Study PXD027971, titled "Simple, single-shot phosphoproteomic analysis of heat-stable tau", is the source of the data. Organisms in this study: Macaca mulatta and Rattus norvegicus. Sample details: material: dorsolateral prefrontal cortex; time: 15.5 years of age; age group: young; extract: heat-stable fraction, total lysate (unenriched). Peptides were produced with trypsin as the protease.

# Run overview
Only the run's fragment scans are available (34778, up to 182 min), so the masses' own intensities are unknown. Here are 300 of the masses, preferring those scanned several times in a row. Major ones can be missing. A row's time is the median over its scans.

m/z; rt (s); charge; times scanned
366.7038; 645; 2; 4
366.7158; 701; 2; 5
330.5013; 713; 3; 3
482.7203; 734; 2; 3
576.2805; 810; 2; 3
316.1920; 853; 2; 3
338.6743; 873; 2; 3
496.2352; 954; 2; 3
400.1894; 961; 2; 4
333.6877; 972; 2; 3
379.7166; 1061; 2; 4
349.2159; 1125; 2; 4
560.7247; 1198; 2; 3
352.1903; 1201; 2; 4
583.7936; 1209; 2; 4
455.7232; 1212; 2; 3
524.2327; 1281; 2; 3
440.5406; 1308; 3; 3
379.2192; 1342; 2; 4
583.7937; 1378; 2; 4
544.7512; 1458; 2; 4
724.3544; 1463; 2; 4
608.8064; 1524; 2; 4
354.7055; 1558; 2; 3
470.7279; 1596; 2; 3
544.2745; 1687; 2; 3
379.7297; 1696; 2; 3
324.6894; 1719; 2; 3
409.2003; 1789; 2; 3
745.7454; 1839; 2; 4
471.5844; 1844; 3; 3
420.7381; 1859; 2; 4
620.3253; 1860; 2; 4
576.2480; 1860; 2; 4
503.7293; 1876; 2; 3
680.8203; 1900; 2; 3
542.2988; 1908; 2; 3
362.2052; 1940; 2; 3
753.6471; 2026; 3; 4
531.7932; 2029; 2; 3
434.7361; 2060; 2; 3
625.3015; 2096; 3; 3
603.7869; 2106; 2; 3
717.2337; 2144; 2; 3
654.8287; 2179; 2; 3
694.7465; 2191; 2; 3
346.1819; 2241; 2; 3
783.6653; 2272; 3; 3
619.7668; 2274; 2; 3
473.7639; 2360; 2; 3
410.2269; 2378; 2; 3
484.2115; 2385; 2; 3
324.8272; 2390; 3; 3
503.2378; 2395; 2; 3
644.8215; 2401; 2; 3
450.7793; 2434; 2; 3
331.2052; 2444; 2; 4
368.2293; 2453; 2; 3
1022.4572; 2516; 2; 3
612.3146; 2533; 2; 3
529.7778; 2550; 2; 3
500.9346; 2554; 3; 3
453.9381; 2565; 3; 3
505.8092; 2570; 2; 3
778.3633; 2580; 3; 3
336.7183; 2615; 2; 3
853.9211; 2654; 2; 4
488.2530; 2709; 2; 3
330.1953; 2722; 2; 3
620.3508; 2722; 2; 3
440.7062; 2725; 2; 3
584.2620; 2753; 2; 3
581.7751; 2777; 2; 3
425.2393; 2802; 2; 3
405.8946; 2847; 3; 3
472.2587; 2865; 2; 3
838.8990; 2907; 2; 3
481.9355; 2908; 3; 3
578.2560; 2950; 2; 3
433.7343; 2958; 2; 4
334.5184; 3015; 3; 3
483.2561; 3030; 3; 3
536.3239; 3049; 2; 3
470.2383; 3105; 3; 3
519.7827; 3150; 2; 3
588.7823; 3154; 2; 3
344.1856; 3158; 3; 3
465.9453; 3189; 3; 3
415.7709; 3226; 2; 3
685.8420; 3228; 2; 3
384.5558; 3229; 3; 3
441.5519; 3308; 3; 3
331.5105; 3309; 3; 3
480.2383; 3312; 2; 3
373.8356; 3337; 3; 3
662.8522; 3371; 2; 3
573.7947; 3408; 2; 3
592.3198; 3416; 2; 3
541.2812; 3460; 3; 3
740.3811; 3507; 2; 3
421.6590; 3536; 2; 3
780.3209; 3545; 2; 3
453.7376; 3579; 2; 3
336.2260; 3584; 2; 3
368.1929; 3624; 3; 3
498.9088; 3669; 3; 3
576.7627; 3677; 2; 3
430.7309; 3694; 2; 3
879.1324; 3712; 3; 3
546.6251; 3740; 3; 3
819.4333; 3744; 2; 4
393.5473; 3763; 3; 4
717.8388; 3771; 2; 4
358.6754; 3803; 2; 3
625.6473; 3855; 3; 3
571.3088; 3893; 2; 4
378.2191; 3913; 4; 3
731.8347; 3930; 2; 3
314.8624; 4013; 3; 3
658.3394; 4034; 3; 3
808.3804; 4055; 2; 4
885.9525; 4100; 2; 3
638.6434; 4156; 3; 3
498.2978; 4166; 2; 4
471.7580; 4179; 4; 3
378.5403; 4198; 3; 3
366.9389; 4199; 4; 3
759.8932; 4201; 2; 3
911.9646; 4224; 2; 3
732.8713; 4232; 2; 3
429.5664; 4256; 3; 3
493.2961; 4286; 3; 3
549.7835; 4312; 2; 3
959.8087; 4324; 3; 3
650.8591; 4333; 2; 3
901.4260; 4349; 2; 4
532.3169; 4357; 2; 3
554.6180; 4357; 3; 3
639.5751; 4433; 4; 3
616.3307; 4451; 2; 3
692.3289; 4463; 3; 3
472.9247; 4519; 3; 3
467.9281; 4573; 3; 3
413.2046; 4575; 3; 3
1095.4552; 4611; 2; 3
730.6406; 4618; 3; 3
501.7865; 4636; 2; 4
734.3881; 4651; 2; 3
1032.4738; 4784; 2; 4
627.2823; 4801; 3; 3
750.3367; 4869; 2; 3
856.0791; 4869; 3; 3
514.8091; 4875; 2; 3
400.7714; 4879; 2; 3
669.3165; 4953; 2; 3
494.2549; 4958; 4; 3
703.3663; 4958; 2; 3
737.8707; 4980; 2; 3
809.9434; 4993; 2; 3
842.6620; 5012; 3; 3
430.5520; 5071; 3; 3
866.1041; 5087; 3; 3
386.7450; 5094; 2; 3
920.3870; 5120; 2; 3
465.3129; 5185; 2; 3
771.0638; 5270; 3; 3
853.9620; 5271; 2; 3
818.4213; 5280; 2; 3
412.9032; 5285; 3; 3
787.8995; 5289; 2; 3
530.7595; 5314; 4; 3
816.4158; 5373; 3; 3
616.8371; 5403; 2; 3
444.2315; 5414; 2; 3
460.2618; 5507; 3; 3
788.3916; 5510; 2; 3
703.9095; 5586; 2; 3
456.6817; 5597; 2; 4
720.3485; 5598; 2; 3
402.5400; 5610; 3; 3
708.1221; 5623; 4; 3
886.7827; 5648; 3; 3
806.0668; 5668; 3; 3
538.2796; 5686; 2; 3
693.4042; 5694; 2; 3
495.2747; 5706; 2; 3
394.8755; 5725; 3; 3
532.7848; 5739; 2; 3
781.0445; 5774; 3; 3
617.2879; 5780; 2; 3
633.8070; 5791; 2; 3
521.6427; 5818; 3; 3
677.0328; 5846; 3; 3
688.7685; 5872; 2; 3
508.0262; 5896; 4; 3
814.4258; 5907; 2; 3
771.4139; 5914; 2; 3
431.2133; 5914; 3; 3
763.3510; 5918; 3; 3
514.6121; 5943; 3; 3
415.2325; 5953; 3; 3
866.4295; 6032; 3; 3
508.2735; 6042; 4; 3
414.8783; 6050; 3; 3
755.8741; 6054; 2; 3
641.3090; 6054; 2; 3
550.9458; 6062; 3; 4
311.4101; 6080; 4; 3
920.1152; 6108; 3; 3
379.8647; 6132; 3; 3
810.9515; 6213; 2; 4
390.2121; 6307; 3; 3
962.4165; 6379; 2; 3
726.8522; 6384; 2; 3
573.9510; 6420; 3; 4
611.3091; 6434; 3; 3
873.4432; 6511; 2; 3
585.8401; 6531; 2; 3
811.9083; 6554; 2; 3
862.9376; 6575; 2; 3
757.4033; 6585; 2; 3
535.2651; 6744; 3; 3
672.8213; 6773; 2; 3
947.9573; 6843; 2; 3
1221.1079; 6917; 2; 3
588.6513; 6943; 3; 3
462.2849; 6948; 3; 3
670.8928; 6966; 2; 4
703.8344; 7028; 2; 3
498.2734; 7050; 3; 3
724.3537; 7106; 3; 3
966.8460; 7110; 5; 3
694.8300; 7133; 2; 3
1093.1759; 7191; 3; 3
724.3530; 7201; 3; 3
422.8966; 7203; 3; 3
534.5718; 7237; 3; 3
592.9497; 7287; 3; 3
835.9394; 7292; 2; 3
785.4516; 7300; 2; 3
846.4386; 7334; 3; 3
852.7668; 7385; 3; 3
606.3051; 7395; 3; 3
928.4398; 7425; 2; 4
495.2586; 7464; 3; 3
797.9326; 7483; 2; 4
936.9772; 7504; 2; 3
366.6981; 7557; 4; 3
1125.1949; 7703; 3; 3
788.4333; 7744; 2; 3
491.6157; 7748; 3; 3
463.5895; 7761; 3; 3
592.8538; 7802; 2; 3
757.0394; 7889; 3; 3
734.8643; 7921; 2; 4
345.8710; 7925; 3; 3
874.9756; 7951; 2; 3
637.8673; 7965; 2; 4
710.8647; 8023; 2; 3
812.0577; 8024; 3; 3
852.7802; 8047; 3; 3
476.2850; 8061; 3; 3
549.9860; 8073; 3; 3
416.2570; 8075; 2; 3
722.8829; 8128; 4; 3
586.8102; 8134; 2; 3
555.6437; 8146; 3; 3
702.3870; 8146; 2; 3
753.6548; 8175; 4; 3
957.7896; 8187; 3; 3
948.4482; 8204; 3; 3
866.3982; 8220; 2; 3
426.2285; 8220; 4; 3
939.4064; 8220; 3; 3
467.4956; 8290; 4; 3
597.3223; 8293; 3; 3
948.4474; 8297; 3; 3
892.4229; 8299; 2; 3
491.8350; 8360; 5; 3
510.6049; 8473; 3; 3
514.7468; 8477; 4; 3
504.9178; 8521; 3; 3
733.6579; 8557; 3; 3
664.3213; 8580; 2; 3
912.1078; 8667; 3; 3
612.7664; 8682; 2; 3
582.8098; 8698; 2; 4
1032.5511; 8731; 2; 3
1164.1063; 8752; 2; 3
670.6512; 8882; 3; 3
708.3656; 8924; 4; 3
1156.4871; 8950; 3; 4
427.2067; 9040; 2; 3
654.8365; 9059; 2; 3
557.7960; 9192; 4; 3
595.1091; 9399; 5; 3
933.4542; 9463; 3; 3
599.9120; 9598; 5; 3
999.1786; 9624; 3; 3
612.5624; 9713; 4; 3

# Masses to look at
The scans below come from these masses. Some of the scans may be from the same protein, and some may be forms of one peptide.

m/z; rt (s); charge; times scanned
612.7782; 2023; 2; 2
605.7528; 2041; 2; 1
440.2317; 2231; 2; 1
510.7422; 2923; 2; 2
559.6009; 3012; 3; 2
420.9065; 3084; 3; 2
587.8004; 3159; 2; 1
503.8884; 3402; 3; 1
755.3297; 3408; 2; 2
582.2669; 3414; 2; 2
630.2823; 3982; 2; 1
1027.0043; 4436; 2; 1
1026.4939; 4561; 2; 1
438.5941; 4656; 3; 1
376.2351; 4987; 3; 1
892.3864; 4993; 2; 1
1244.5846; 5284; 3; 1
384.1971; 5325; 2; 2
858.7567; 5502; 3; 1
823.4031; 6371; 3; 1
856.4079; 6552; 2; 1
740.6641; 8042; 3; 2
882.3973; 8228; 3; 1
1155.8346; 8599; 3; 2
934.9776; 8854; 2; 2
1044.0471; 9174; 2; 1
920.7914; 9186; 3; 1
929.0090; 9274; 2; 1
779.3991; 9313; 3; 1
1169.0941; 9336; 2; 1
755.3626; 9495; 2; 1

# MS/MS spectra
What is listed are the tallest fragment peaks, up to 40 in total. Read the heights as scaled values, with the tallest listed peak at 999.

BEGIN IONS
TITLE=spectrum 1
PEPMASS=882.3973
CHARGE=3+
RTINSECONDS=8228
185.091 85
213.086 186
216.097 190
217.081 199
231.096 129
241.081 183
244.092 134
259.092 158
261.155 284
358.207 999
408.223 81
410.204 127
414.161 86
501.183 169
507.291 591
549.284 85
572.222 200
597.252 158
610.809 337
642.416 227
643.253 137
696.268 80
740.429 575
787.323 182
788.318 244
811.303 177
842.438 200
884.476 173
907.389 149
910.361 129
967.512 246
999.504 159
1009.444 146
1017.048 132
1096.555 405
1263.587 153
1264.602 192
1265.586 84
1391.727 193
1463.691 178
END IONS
Fragment assignments: 244.092 internal GDA, 261.155 y3, 358.207 y4, 740.429 y8, 884.476 y10, 999.504 y11, 1096.555 y12, 1264.602 y14-H2O, 1265.586 y25++
Match: DSYSGDALYDLYADPDGSPATLPGGK
ID confidence: 90%
Other candidates: n/a
Source protein: APC membrane recruitment protein 2 (AMER2, F7HQM9)

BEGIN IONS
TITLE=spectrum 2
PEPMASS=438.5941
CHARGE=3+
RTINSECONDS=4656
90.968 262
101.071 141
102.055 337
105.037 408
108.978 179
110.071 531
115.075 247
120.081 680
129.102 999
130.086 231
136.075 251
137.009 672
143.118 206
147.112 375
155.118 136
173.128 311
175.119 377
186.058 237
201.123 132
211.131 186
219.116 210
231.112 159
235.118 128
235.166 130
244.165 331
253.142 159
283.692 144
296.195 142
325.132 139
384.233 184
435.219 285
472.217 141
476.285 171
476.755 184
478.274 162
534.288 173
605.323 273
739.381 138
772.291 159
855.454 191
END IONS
Fragment assignments: 102.055 imm. E, 110.071 imm. H, 129.102 y1-H2O, 130.086 y1-NH3, 147.112 y1, 244.165 y2, 384.233 b3, 478.274 y4
Match: LNRIPIEPHPK
ID confidence: 90%
Other candidates: n/a
Source protein: APC membrane recruitment protein 2 (AMER2, F7HQM9)

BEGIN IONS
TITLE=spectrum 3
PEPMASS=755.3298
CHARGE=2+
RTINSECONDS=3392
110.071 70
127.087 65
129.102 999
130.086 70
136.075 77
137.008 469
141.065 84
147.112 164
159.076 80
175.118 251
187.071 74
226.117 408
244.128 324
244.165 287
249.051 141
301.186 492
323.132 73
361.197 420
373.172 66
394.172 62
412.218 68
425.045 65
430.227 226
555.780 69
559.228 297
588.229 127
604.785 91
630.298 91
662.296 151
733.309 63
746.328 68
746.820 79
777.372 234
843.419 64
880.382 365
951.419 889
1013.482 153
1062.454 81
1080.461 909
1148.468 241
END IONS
Fragment assignments: 129.102 y1-H2O, 130.086 y1-NH3, 147.112 y1, 159.076 a2, 187.071 b2, 244.128 internal DK, 244.165 y2, 301.186 y3, 373.172 internal DKE, 412.218 y4-H2O, 430.227 y4, 559.228 b5, 604.785 y11++, 630.298 y6, 662.296 y12++, 746.328 precursor-H2O++, 746.820 precursor-NH3++, 777.372 y7, 880.382 y8, 951.419 y9, 1062.454 y10-H2O, 1080.461 y10
Match: ADDKEACFAEEGPK
ID confidence: 99%
Other candidates: n/a
Source protein: Albumin (ALB, Q28522)

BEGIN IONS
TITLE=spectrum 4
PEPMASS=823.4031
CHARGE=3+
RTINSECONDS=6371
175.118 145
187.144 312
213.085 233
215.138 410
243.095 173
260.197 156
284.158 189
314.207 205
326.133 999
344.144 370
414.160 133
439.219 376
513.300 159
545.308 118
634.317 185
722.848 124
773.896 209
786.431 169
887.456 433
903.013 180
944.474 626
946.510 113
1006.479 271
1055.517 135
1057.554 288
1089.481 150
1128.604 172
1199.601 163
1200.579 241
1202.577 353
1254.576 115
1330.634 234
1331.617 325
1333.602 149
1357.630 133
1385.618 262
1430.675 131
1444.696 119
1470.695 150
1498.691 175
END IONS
Fragment assignments: 175.118 y1, 187.144 internal TL-CO, 215.138 internal TL, 243.095 b2, 326.133 b3-H2O, 344.144 b3, 414.160 internal PGSGD, 439.219 b4-H2O, 634.317 y6, 887.456 y9, 944.474 y10, 1006.479 y23++, 1057.554 y11, 1128.604 y12
Match: (ac)-AETLPGSGDSGPGTAALGPGVAETGTR
ID confidence: 90%
Other candidates: n/a
Source protein: Scaffold attachment factor B2 (EGK_09961, A0A8J8XLJ0)

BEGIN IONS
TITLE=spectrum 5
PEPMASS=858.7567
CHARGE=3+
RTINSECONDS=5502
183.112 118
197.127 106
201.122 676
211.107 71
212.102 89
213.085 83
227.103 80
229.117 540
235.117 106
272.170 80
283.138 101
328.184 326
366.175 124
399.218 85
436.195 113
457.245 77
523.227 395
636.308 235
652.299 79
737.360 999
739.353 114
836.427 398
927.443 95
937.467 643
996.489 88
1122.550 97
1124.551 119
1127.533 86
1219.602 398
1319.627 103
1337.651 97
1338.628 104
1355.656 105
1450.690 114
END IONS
Fragment assignments: 201.122 a2, 211.107 b2-H2O, 229.117 b2, 235.117 internal PH, 283.138 internal PGQ, 328.184 b3, 436.195 y3, 457.245 b4-H2O, 523.227 y4, 636.308 y5, 737.360 y6, 836.427 y7, 927.443 y18-NH3++, 937.467 y8, 1122.550 y10, 1219.602 y11, 1337.651 b13-H2O, 1338.628 b13-NH3, 1355.656 b13, 1450.690 y14
Match: EVVFTQPHSVSGSPGQTVTISC(cam)TR
ID confidence: 90%
Other candidates: n/a
Source protein: Anti-quaternary epitope monoclonal antibody light chain (F1D891)

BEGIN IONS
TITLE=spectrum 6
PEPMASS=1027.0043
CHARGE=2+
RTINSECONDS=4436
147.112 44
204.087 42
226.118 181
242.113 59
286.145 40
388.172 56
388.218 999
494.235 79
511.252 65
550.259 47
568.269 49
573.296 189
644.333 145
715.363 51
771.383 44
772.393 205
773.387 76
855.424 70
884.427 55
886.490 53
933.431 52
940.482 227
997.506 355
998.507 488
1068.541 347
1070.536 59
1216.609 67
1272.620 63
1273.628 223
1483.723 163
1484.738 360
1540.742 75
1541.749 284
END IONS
Fragment assignments: 147.112 y1, 226.118 internal GPA, 286.145 b3, 494.235 internal PAGPNG, 511.252 b6, 550.259 b7-H2O, 568.269 b7, 715.363 y8, 772.393 y9, 940.482 y11, 997.506 y12, 998.507 y12 isotope, 1068.541 y13, 1272.620 y15, 1273.628 y15 isotope, 1483.723 y17, 1484.738 y17 isotope, 1540.742 y18, 1541.749 y18 isotope
Match: GEVGPAGPNGFAGPAGSAGQPGAK via the M+2 peak
ID confidence: 90%
Other candidates: n/a
Source protein: Collagen alpha-2(I) chain (Col1a2, P02466, Rattus norvegicus)

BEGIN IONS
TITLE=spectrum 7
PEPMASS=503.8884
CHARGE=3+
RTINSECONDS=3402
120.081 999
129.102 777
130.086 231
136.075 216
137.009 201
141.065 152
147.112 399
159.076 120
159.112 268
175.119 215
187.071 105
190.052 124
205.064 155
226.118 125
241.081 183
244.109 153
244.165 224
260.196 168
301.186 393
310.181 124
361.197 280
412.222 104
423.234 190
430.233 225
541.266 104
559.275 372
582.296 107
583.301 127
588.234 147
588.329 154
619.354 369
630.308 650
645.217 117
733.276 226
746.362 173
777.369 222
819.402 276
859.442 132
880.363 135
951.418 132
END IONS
Same neutral mass as scan 3, at another charge and at about the same time. The peaks in common include scan 3's b2, y1, y2, y3, y4, y6, y7 and y9.
Fragment assignments: 120.081 imm. F, 129.102 y1-H2O, 130.086 y1-NH3, 147.112 y1, 159.076 a2, 187.071 b2, 244.165 y2, 301.186 y3, 412.222 y4-H2O, 430.233 y4, 541.266 y5-H2O, 559.275 y5, 630.308 y6, 733.276 b7, 777.369 y7, 880.363 b8, 951.418 y9
Match: ADDKEACFAEEGPK
ID confidence: 99%
Other candidates: n/a
Source protein: Albumin (ALB, Q28522)

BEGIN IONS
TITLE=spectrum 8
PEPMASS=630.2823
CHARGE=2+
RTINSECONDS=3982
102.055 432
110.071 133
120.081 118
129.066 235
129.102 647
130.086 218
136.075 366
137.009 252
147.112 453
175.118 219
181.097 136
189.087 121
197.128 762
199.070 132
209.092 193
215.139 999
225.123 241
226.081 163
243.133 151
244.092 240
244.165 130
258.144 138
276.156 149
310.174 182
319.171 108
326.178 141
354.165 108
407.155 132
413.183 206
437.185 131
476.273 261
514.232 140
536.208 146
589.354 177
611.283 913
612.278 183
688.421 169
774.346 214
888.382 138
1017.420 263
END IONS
Fragment assignments: 102.055 a1, 129.102 y1-H2O, 130.086 y1-NH3, 136.075 imm. Y, 147.112 y1, 215.139 a2, 225.123 b2-H2O, 226.081 internal EN-H2O, 243.133 b2, 244.092 internal EN, 310.174 y2, 354.165 b3-H2O, 407.155 internal ENY, 413.183 y3, 514.232 y4, 611.283 y5, 774.346 y6, 888.382 y7, 1017.420 y8
Match: EIENYPTCYK
ID confidence: 99%
Other candidates: n/a
Source protein: Gamma-soluble NSF attachment protein (EGK_09520, F6Z0B6)

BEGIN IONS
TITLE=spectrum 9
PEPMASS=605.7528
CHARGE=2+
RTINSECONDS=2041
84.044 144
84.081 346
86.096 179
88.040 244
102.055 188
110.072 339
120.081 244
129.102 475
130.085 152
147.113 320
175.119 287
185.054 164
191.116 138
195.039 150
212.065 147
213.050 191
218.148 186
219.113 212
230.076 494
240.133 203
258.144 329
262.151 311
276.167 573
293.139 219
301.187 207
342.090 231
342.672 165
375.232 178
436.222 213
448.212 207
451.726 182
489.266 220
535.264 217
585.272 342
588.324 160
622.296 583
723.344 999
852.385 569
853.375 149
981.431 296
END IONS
Fragment assignments: 84.044 imm. E-H2O, 86.096 imm. L/I, 88.040 a1, 102.055 imm. E, 175.119 y1, 212.065 b2-H2O, 213.050 b2-NH3, 230.076 b2, 262.151 y2, 342.090 b3-NH3, 375.232 y3, 535.264 y4, 622.296 y5, 723.344 y6, 852.385 y7, 981.431 y8
Match: DNEETSC(cam)LSR
ID confidence: 99%
Other candidates: n/a
Source protein: APC membrane recruitment protein 2 (AMER2, F7HQM9)

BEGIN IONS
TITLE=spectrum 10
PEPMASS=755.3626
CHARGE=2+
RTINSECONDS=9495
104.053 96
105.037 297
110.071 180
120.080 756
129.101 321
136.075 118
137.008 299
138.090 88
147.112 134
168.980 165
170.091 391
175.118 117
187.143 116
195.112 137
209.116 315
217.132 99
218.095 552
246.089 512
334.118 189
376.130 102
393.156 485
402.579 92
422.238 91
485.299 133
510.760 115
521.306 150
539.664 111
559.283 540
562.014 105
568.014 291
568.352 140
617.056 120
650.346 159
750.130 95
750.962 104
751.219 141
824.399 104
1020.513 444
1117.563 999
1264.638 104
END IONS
Fragment assignments: 104.053 imm. M, 120.080 imm. F, 129.101 y1-H2O, 147.112 y1, 195.112 internal PP, 218.095 a2, 246.089 b2, 376.130 b3-NH3, 393.156 b3, 422.238 internal PPNL, 510.760 y9++, 521.306 internal PPNLV, 559.283 y10++, 650.346 internal PPNLVE, 1020.513 y9, 1117.563 y10, 1264.638 y11
Match: NMFPPNLVEACFK
ID confidence: 75%
Other candidates: something else - 25%
Source protein: Amino acid transporter (EGK_16431, A0A8J8YC68) (or a close relative), if the peptide is right

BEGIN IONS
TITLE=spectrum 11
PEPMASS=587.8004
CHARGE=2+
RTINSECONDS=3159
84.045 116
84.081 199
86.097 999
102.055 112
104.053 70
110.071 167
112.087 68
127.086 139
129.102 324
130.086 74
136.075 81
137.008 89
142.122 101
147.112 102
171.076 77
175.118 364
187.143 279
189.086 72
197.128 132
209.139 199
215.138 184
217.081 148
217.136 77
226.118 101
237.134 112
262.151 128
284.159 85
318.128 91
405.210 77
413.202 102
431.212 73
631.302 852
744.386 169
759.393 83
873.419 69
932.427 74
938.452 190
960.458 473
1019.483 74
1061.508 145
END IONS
Fragment assignments: 84.045 imm. E-H2O, 86.097 imm. L/I, 102.055 imm. E, 112.087 imm. R-NH3, 171.076 internal TS-H2O, 175.118 y1, 187.143 a2, 189.086 internal TS, 197.128 b2-H2O, 215.138 b2, 217.081 internal SE, 284.159 b3-H2O, 318.128 internal TSE, 405.210 y3, 413.202 b4-H2O, 431.212 b4, 631.302 y5, 744.386 y6, 960.458 y8, 1061.508 y9
Match: ITSEIPQ(deam)TER
ID confidence: 98%
Other candidates: n/a
Source protein: SAP domain-containing ribonucleoprotein (SARNP, H9EQN2)

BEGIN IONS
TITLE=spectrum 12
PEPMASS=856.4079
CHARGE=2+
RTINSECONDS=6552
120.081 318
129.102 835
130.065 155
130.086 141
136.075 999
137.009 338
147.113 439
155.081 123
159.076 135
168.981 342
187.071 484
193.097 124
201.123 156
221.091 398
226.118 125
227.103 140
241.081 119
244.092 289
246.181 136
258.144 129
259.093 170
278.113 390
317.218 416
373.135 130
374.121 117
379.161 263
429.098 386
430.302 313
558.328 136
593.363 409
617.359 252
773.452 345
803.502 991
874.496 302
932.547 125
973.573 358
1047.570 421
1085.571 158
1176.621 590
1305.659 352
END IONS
Fragment assignments: 129.102 y1-H2O, 130.086 y1-NH3, 136.075 imm. Y, 147.113 y1, 159.076 internal GE-CO, 187.071 internal GE, 193.097 a2, 221.091 b2, 227.103 internal Q(deam)P, 241.081 internal EE-H2O, 244.092 internal GGE, 246.181 y2, 259.093 internal EE, 278.113 b3, 317.218 y3, 373.135 internal GGEE, 374.121 internal EED, 430.302 y4, 558.328 internal PIYLA, 593.363 y5, 803.502 y7, 932.547 y8, 1047.570 y9, 1176.621 y10, 1305.659 y11
Match: YGGEEEDQ(deam)PIYLAVK
ID confidence: 99%
Other candidates: n/a
Source protein: Neudesin (NENF, F6UN10)

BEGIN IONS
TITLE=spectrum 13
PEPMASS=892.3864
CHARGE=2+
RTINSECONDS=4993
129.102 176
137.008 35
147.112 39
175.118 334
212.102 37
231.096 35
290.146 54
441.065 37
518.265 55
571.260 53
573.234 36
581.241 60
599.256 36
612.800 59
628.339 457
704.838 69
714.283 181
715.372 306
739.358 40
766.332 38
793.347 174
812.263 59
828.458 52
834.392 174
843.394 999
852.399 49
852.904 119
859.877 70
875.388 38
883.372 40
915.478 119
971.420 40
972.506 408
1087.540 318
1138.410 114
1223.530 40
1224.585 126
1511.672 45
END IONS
Fragment assignments: 175.118 y1, 290.146 y2, 599.256 b6-H3PO4, 612.800 y11++, 628.339 y5, 704.838 y13++, 714.283 b7-H3PO4, 715.372 y6, 739.358 y14-H3PO4++, 812.263 b7, 828.458 y7, 843.394 precursor-H3PO4++, 883.372 precursor-H2O++, 915.478 y8, 971.420 b10-H3PO4, 972.506 y9, 1087.540 y10, 1138.410 b11-H2O, 1224.585 y11, 1511.672 b15-H3PO4
Match: (pyro)-QPS(ph)PSHDGSLSPLQDR
ID confidence: 95%
Other candidates: n/a
Source protein: Protein phosphatase 1 regulatory subunit 14 (PPP1R14A, F6XFX8)

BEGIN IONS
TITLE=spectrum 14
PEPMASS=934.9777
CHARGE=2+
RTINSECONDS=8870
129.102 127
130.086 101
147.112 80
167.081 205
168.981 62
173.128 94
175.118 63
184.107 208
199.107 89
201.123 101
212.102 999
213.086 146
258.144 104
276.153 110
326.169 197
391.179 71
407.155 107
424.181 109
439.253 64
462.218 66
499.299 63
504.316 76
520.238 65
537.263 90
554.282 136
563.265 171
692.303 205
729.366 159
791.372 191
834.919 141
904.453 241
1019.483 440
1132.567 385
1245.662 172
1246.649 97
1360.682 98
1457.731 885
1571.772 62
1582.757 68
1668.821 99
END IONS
Fragment assignments: no ion series assigned
Match: no peptide assigned

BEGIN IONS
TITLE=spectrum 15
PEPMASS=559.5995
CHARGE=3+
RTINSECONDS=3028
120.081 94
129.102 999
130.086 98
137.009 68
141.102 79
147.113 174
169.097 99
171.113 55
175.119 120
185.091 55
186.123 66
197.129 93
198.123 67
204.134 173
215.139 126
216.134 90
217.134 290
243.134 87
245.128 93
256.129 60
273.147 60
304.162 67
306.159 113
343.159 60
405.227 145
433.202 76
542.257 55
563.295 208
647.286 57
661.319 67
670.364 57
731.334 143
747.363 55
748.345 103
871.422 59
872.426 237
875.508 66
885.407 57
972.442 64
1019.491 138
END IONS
Fragment assignments: no ion series assigned
Match: no peptide assigned

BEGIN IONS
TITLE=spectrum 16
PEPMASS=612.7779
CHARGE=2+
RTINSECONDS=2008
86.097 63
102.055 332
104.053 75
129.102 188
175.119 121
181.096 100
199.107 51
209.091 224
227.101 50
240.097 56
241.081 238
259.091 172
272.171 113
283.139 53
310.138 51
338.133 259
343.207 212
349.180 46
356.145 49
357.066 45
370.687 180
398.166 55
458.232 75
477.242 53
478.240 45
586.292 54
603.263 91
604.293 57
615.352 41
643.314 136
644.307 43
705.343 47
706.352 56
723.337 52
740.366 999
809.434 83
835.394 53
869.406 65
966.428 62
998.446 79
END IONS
Fragment assignments: 102.055 a1, 175.119 y1, 199.107 a2, 209.091 b2-H2O, 227.101 b2, 241.081 internal EE-H2O, 259.091 internal EE, 272.171 y2, 283.139 internal PGQ, 338.133 b3-H2O, 343.207 y3, 356.145 b3, 370.687 y7++, 398.166 internal PGQD, 458.232 y4, 586.292 y5, 643.314 y6, 723.337 y7-NH3, 740.366 y7, 869.406 y8, 998.446 y9
Match: EPEEPGQDAPR
ID confidence: 99%
Other candidates: n/a
Source protein: APC membrane recruitment protein 2 (AMER2, F7HQM9)

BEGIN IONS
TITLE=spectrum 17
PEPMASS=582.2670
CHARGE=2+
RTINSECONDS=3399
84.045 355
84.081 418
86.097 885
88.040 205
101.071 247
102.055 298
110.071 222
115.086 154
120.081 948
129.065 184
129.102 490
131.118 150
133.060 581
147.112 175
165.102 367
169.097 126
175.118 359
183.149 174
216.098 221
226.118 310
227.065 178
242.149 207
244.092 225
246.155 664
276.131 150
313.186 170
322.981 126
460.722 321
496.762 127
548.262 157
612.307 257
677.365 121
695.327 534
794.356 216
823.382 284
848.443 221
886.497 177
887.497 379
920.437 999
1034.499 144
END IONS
Fragment assignments: 84.045 imm. Q-NH3, 88.040 a1, 101.071 imm. Q, 120.081 imm. F, 175.118 y1, 216.098 a2, 227.065 b2-NH3, 244.092 b2, 460.722 y7++, 548.262 y4, 695.327 y5, 823.382 y6, 920.437 y7
Match: DQPQFQNMR
ID confidence: 99%
Other candidates: n/a
Source protein: UV excision repair protein RAD23 (RAD23A, G7NLC4)

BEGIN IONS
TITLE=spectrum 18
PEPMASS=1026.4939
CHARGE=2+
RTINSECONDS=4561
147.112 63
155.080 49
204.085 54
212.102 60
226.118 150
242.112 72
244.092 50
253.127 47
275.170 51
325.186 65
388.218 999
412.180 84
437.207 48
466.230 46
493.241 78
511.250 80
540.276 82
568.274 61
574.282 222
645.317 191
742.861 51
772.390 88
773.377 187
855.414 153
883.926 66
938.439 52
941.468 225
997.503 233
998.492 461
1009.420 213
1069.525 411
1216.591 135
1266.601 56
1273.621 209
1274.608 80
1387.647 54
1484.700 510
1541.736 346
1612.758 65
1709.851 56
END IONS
Fragment assignments: 147.112 y1, 155.080 internal GP, 212.102 internal PN, 226.118 internal GPA, 275.170 y3, 325.186 internal VGPA, 493.241 b6-H2O, 511.250 b6, 540.276 a7, 568.274 b7, 742.861 y17++, 773.377 y9, 855.414 y20++, 883.926 y21++, 941.468 y11, 998.492 y12, 1069.525 y13, 1216.591 y14, 1273.621 y15, 1387.647 y16, 1484.700 y17, 1541.736 y18, 1612.758 y19, 1709.851 y20
Match: GEVGPAGPNGFAGPAGSAGQ(deam)PGAK
ID confidence: 85%
Other candidates: something else - 15%
Source protein: Collagen alpha-2(I) chain (Col1a2, P02466, Rattus norvegicus)

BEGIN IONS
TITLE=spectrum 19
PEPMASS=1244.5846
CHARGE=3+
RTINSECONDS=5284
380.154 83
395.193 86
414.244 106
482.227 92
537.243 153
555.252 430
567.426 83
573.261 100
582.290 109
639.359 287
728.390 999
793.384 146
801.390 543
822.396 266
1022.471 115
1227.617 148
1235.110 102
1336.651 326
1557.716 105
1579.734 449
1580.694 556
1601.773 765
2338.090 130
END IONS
Fragment assignments: 395.193 internal APPE, 414.244 y4, 555.252 b7-H2O, 573.261 b7, 639.359 y6, 801.390 y16++, 1336.651 y13, 1579.734 y32++, 1601.773 y16
Match: AGQGTSAPPEASPTAAPESSTSFPPAPTSGMSHPQPAAR via the M+1 peak
ID confidence: 60%
Other candidates: something else - 40%
Source protein: UV excision repair protein RAD23 (RAD23A, G7NLC4), if the peptide is right

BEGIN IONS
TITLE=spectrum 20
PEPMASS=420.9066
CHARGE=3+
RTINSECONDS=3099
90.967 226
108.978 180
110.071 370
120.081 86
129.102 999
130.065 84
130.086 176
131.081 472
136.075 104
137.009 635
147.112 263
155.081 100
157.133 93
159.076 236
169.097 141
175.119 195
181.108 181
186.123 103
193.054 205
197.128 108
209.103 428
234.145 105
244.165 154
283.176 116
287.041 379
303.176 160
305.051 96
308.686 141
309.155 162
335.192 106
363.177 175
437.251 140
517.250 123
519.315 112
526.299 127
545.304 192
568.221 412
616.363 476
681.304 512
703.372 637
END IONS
Fragment assignments: 110.071 imm. H, 129.102 y1-H2O, 130.086 y1-NH3, 147.112 y1, 181.108 a2, 209.103 b2, 283.176 internal PGK, 308.686 y6++, 309.155 internal PGPG, 335.192 y3, 363.177 b4, 437.251 internal PGPGK, 517.250 b6, 519.315 y5, 616.363 y6
Match: HAPGPGKPALSTK
ID confidence: 99%
Other candidates: n/a
Source protein: APC membrane recruitment protein 2 (AMER2, F7HQM9)

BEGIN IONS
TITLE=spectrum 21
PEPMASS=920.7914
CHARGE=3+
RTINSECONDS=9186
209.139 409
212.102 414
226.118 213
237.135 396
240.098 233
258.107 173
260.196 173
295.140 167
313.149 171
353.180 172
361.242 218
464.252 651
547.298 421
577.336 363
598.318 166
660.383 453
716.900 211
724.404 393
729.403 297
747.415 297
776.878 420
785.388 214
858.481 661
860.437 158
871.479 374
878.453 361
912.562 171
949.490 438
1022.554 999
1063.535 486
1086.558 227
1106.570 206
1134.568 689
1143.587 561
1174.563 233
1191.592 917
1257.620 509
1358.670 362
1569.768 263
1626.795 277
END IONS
Fragment assignments: 209.139 a2, 212.102 internal PN, 226.118 internal AGP, 237.135 b2, 260.196 y2, 295.140 internal PNT-H2O, 313.149 internal PNT, 361.242 y3, 464.252 y4, 547.298 b6, 577.336 y5, 660.383 b7, 724.404 y6, 729.403 b8-H2O, 747.415 b8, 776.878 y14-NH3++, 785.388 y14++, 860.437 b9-H2O, 871.479 y7, 878.453 b9, 949.490 b10, 1063.535 b11, 1086.558 y9, 1106.570 a12, 1134.568 b12, 1143.587 y10, 1174.563 b13-NH3, 1191.592 b13, 1257.620 y11, 1358.670 y12, 1569.768 y14, 1626.795 y15
Match: HVGPGVLSMANAGPNTNGSQFFICTIK
ID confidence: 99%
Other candidates: n/a
Source protein: Peptidyl-prolyl cis-trans isomerase F, mitochondrial (PPIF, A0A5F7ZCB0)

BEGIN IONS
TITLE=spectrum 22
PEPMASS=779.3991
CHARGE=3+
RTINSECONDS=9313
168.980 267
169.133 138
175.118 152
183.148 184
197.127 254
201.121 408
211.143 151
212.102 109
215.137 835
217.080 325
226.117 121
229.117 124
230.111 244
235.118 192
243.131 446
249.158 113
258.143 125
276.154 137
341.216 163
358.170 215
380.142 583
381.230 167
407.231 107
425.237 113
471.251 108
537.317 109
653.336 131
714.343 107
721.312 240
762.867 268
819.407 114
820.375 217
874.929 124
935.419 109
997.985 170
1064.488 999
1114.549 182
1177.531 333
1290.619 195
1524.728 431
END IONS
Fragment assignments: 183.148 internal LP-CO, 201.121 internal VT, 211.143 internal LP, 212.102 internal TQ-H2O, 215.137 a2, 229.117 internal LD, 230.111 internal TQ, 235.118 internal PH, 243.131 b2, 258.143 y2-H2O, 276.154 y2, 358.170 internal TQQ, 425.237 b4-H2O, 471.251 internal TQQL, 714.343 y12++, 721.312 y6, 762.867 y13++, 819.407 y14++, 820.375 y7, 874.929 y15-NH3++, 935.419 y8, 997.985 y17++, 1177.531 y10, 1290.619 y11, 1524.728 y13
Match: ELVTQQLPHLLEDVGC(cam)LDEK
ID confidence: 99%
Other candidates: n/a
Source protein: Protein S100-A13 (S100A13, G7MDR8)

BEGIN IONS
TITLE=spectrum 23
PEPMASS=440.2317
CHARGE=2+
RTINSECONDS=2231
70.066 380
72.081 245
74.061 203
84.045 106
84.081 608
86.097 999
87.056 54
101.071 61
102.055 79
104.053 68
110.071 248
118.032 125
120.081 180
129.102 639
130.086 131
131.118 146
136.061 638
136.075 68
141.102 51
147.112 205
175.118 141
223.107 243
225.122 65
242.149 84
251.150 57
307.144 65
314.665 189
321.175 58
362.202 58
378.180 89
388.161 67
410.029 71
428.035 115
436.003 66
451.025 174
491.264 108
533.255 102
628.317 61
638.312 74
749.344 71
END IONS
Fragment assignments: 84.045 imm. E-H2O, 84.081 imm. K-NH3, 86.097 imm. L/I, 101.071 imm. Q, 102.055 imm. E, 120.081 imm. F, 129.102 y1-H2O, 130.086 y1-NH3, 147.112 y1, 225.122 b2-NH3, 242.149 b2, 362.202 y3, 491.264 y4-H2O, 638.312 y5, 749.344 y6-NH3
Match: LQEFSQK
ID confidence: 90%
Other candidates: n/a
Source protein: Zinc finger protein ZPR1 (ZPR1, F6WX57)

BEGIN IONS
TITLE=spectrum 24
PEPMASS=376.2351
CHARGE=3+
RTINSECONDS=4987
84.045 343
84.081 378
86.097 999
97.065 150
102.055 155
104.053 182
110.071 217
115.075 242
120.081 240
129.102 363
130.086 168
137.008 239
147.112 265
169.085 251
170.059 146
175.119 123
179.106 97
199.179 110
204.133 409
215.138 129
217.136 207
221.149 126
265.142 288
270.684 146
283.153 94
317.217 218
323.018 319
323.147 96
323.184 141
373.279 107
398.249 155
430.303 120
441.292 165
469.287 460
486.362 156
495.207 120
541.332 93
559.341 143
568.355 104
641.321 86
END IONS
Fragment assignments: 84.045 imm. E-H2O, 84.081 imm. K-NH3, 86.097 imm. L/I, 102.055 imm. E, 129.102 y1-H2O, 130.086 y1-NH3, 147.112 y1, 204.133 y2, 317.217 y3, 398.249 b3, 430.303 y4, 441.292 a4, 469.287 b4, 541.332 y5-H2O, 559.341 y5, 568.355 b5
Match: LRQAVELLGK
ID confidence: 99%
Other candidates: n/a
Source protein: Gamma-soluble NSF attachment protein (EGK_09520, F6Z0B6)

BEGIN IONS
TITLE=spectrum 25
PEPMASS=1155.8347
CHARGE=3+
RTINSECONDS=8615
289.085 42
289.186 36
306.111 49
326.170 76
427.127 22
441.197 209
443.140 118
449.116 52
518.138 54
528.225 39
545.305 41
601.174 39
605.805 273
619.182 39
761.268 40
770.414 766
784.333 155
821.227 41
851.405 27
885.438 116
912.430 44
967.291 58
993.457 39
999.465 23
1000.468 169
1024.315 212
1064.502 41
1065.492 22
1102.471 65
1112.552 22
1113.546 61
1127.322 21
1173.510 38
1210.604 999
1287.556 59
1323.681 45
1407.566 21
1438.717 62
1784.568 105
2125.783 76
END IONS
Fragment assignments: no ion series assigned
Match: no peptide assigned

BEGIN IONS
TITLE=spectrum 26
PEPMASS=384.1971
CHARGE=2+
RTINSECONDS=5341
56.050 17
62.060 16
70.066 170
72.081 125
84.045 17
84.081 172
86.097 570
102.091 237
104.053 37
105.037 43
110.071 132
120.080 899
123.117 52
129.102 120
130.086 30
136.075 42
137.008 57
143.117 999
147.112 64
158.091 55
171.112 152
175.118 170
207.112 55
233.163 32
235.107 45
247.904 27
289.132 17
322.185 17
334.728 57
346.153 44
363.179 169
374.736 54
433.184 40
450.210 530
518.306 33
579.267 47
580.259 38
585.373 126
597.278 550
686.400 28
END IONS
Fragment assignments: 86.097 imm. L/I, 104.053 imm. M, 120.080 imm. F, 143.117 a2, 158.091 y1-NH3, 171.112 b2, 175.118 y1, 207.112 internal FS-CO, 235.107 internal FS, 289.132 y2-NH3, 346.153 y3-NH3, 363.179 y3, 433.184 y4-NH3, 450.210 y4, 579.267 y5-H2O, 597.278 y5
Match: GLFSGMR
ID confidence: 98%
Other candidates: n/a
Source protein: APC membrane recruitment protein 2 (AMER2, F7HQM9)

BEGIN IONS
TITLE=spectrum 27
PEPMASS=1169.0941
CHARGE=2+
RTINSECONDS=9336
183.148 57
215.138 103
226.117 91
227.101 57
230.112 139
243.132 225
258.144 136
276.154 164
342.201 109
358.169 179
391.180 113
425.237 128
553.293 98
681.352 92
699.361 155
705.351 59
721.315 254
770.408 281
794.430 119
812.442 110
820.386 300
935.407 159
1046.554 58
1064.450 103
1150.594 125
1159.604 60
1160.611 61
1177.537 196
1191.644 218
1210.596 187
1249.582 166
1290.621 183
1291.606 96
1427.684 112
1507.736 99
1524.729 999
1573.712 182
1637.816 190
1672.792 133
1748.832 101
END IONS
Fragment assignments: 215.138 a2, 230.112 internal TQ, 243.132 b2, 258.144 y2-H2O, 276.154 y2, 342.201 b3, 358.169 internal TQQ, 391.180 y3, 425.237 b4-H2O, 553.293 b5-H2O, 681.352 b6-H2O, 699.361 b6, 705.351 internal PHLLED, 721.315 y6, 794.430 b7-H2O, 812.442 b7, 820.386 y7, 935.407 y8, 1046.554 b9, 1064.450 y9, 1177.537 y10, 1290.621 y11, 1427.684 y12, 1524.729 y13, 1637.816 y14, 1748.832 y15-NH3
Match: ELVTQQLPHLLEDVGC(cam)LDEK via the M+1 peak
ID confidence: 99%
Other candidates: n/a
Source protein: Protein S100-A13 (S100A13, G7MDR8)

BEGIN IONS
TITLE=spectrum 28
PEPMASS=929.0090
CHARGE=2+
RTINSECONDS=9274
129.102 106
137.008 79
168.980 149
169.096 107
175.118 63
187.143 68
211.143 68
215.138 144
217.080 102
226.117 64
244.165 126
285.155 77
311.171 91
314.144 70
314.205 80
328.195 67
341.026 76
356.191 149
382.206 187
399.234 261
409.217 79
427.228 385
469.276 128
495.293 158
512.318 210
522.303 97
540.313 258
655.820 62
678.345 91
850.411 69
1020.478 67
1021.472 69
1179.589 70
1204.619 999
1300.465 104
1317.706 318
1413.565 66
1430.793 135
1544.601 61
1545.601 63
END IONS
Fragment assignments: 129.102 y1-H2O, 187.143 internal LT-CO, 211.143 internal LP, 215.138 internal LT, 285.155 internal GGGL, 314.144 b5, 399.234 a6, 409.217 b6-H2O, 427.228 b6, 512.318 a7, 522.303 b7-H2O, 540.313 b7, 678.345 y6, 1204.619 y12, 1317.706 y13, 1430.793 y14
Match: AAGGGLILPGSLTASLECVK
ID confidence: 90%
Other candidates: n/a
Source protein: APC membrane recruitment protein 2 (AMER2, F7HQM9)

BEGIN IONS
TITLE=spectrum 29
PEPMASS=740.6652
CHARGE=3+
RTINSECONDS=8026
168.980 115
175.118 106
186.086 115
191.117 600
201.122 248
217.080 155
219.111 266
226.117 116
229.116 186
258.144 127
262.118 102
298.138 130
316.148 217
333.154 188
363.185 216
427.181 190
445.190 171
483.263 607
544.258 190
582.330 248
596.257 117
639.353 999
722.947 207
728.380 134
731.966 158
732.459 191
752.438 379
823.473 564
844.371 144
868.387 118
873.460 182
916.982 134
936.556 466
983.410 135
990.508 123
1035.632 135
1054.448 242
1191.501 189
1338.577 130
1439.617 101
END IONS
Fragment assignments: 191.117 a2, 219.111 b2, 258.144 y2-H2O, 333.154 b3, 363.185 y3, 596.257 y10++, 844.371 y14++, 868.387 y7, 983.410 y8, 1054.448 y9, 1191.501 y10, 1338.577 y11, 1439.617 y12
Match: AFNAETFTFHADMC(cam)TLSEK
ID confidence: 99%
Other candidates: n/a
Source protein: Albumin (ALB, Q28522)

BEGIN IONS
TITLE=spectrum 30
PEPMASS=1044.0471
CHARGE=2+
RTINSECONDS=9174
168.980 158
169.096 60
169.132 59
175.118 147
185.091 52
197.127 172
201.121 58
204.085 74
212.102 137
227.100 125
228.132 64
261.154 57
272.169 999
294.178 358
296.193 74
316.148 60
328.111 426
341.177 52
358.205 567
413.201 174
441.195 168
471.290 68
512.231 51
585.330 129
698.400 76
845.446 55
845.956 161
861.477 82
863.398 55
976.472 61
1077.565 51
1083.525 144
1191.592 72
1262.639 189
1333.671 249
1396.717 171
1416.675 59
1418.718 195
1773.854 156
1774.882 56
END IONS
Fragment assignments: 197.127 b2-H2O, 261.154 y2, 296.193 b3-H2O, 328.111 internal PDD, 341.177 y3-NH3, 358.205 y3, 413.201 internal TVPD, 441.195 internal PDDI, 471.290 y4, 512.231 internal PDDIA, 585.330 y5, 698.400 y6, 861.477 y7, 1077.565 y9, 1191.592 y10, 1262.639 y11, 1333.671 y12, 1773.854 y16
Match: LTVPDDIAANCIYLNIPNK
ID confidence: 99%
Other candidates: n/a
Source protein: Dimethylarginine dimethylaminohydrolase 1 (DDAH1, F7GSV4)

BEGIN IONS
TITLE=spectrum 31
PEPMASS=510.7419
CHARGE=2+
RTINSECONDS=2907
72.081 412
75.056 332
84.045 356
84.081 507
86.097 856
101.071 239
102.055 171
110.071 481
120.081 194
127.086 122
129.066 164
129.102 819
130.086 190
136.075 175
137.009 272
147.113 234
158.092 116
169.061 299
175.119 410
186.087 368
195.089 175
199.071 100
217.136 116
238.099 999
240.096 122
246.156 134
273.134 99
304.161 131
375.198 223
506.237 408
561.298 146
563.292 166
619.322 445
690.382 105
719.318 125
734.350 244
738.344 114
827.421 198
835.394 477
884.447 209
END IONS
Fragment assignments: 84.045 imm. E-H2O, 86.097 imm. L/I, 101.071 imm. Q, 102.055 imm. E, 158.092 a2, 169.061 b2-NH3, 175.119 y1, 186.087 b2, 304.161 y2, 375.198 y3, 506.237 y4, 619.322 y5, 734.350 y6, 835.394 y7
Match: GQTDLMAER
ID confidence: 99%
Other candidates: n/a
Source protein: Synaptic vesicle glycoprotein 2B (SV2B, F6VJM4)

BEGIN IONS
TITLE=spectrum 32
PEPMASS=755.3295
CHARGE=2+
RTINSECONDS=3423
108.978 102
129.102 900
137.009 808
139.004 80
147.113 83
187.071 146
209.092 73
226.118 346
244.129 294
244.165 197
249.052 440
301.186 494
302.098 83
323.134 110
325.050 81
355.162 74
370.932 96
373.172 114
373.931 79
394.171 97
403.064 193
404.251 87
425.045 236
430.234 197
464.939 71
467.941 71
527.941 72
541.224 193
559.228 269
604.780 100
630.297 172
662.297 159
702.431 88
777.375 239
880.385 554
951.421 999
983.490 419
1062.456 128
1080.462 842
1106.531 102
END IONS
The same precursor as scan 3. The peaks in common include scan 3's y3, y4, y7, y8, y9, y10, y11++ and y12++.
Fragment assignments: 129.102 y1-H2O, 147.113 y1, 187.071 b2, 244.129 internal DK, 244.165 y2, 301.186 y3, 302.098 b3, 355.162 internal DKE-H2O, 373.172 internal DKE, 430.234 y4, 541.224 b5-H2O, 559.228 b5, 604.780 y11++, 662.297 y12++, 777.375 y7, 880.385 y8, 951.421 y9, 1062.456 y10-H2O, 1080.462 y10
Match: ADDKEACFAEEGPK
ID confidence: 99%
Other candidates: n/a
Source protein: Albumin (ALB, Q28522)

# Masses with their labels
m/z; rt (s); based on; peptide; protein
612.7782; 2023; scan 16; EPEEPGQDAPR; AMER2
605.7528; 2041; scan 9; DNEETSC(cam)LSR; AMER2
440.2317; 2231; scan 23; LQEFSQK; ZPR1
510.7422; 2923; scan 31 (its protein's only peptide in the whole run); GQTDLMAER; SV2B (rests on one peptide)
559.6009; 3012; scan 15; unassigned; -
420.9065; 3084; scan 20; HAPGPGKPALSTK; AMER2
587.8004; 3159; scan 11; ITSEIPQ(deam)TER; SARNP
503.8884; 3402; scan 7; ADDKEACFAEEGPK; ALB
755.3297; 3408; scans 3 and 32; ADDKEACFAEEGPK; ALB
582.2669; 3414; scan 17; DQPQFQNMR; RAD23A
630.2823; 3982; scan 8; EIENYPTCYK; Gamma-soluble NSF attachment protein (F6Z0B6)
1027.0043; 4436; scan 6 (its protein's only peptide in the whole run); GEVGPAGPNGFAGPAGSAGQPGAK via the M+2 peak; Col1a2 (rests on one peptide)
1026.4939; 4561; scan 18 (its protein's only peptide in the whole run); GEVGPAGPNGFAGPAGSAGQ(deam)PGAK; Col1a2 (rests on one peptide)
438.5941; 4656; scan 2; LNRIPIEPHPK; AMER2
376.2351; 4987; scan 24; LRQAVELLGK; Gamma-soluble NSF attachment protein (F6Z0B6)
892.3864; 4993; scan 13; (pyro)-QPS(ph)PSHDGSLSPLQDR; PPP1R14A
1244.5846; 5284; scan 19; AGQGTSAPPEASPTAAPESSTSFPPAPTSGMSHPQPAAR via the M+1 peak (uncertain); RAD23A, if the peptide is right
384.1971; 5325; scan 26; GLFSGMR; AMER2
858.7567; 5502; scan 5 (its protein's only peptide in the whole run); EVVFTQPHSVSGSPGQTVTISC(cam)TR; Anti-quaternary epitope monoclonal antibody light chain (F1D891) (rests on one peptide)
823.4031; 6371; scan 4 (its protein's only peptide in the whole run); (ac)-AETLPGSGDSGPGTAALGPGVAETGTR; Scaffold attachment factor B2 (A0A8J8XLJ0) (rests on one peptide)
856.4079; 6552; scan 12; YGGEEEDQ(deam)PIYLAVK; NENF
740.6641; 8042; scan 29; AFNAETFTFHADMC(cam)TLSEK; ALB
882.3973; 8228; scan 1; DSYSGDALYDLYADPDGSPATLPGGK; AMER2
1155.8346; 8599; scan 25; unassigned; -
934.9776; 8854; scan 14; unassigned; -
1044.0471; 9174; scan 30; LTVPDDIAANCIYLNIPNK; DDAH1
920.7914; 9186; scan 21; HVGPGVLSMANAGPNTNGSQFFICTIK; PPIF
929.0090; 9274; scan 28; AAGGGLILPGSLTASLECVK; AMER2
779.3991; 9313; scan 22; ELVTQQLPHLLEDVGC(cam)LDEK; S100A13
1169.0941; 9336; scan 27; ELVTQQLPHLLEDVGC(cam)LDEK via the M+1 peak; S100A13
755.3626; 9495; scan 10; NMFPPNLVEACFK (uncertain); Amino acid transporter (A0A8J8YC68) (or a close relative), if the peptide is right

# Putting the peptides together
- Scans 1, 2, 9, 16, 20, 26 and 28: 7 peptides of APC membrane recruitment protein 2 (AMER2, F7HQM9). These scans cover residues 194-200, 217-236, 245-255, 278-290, 372-382 and 427-462 of its 550 residues.
- Scans 3, 7, 29 and 32: 2 peptides of Albumin (ALB, Q28522). These scans cover residues 517-535 and 577-590 of its 600 residues.
- Scans 8 and 24: 2 peptides of Gamma-soluble NSF attachment protein (EGK_09520, F6Z0B6). These scans cover residues 152-161 and 188-197 of its 314 residues.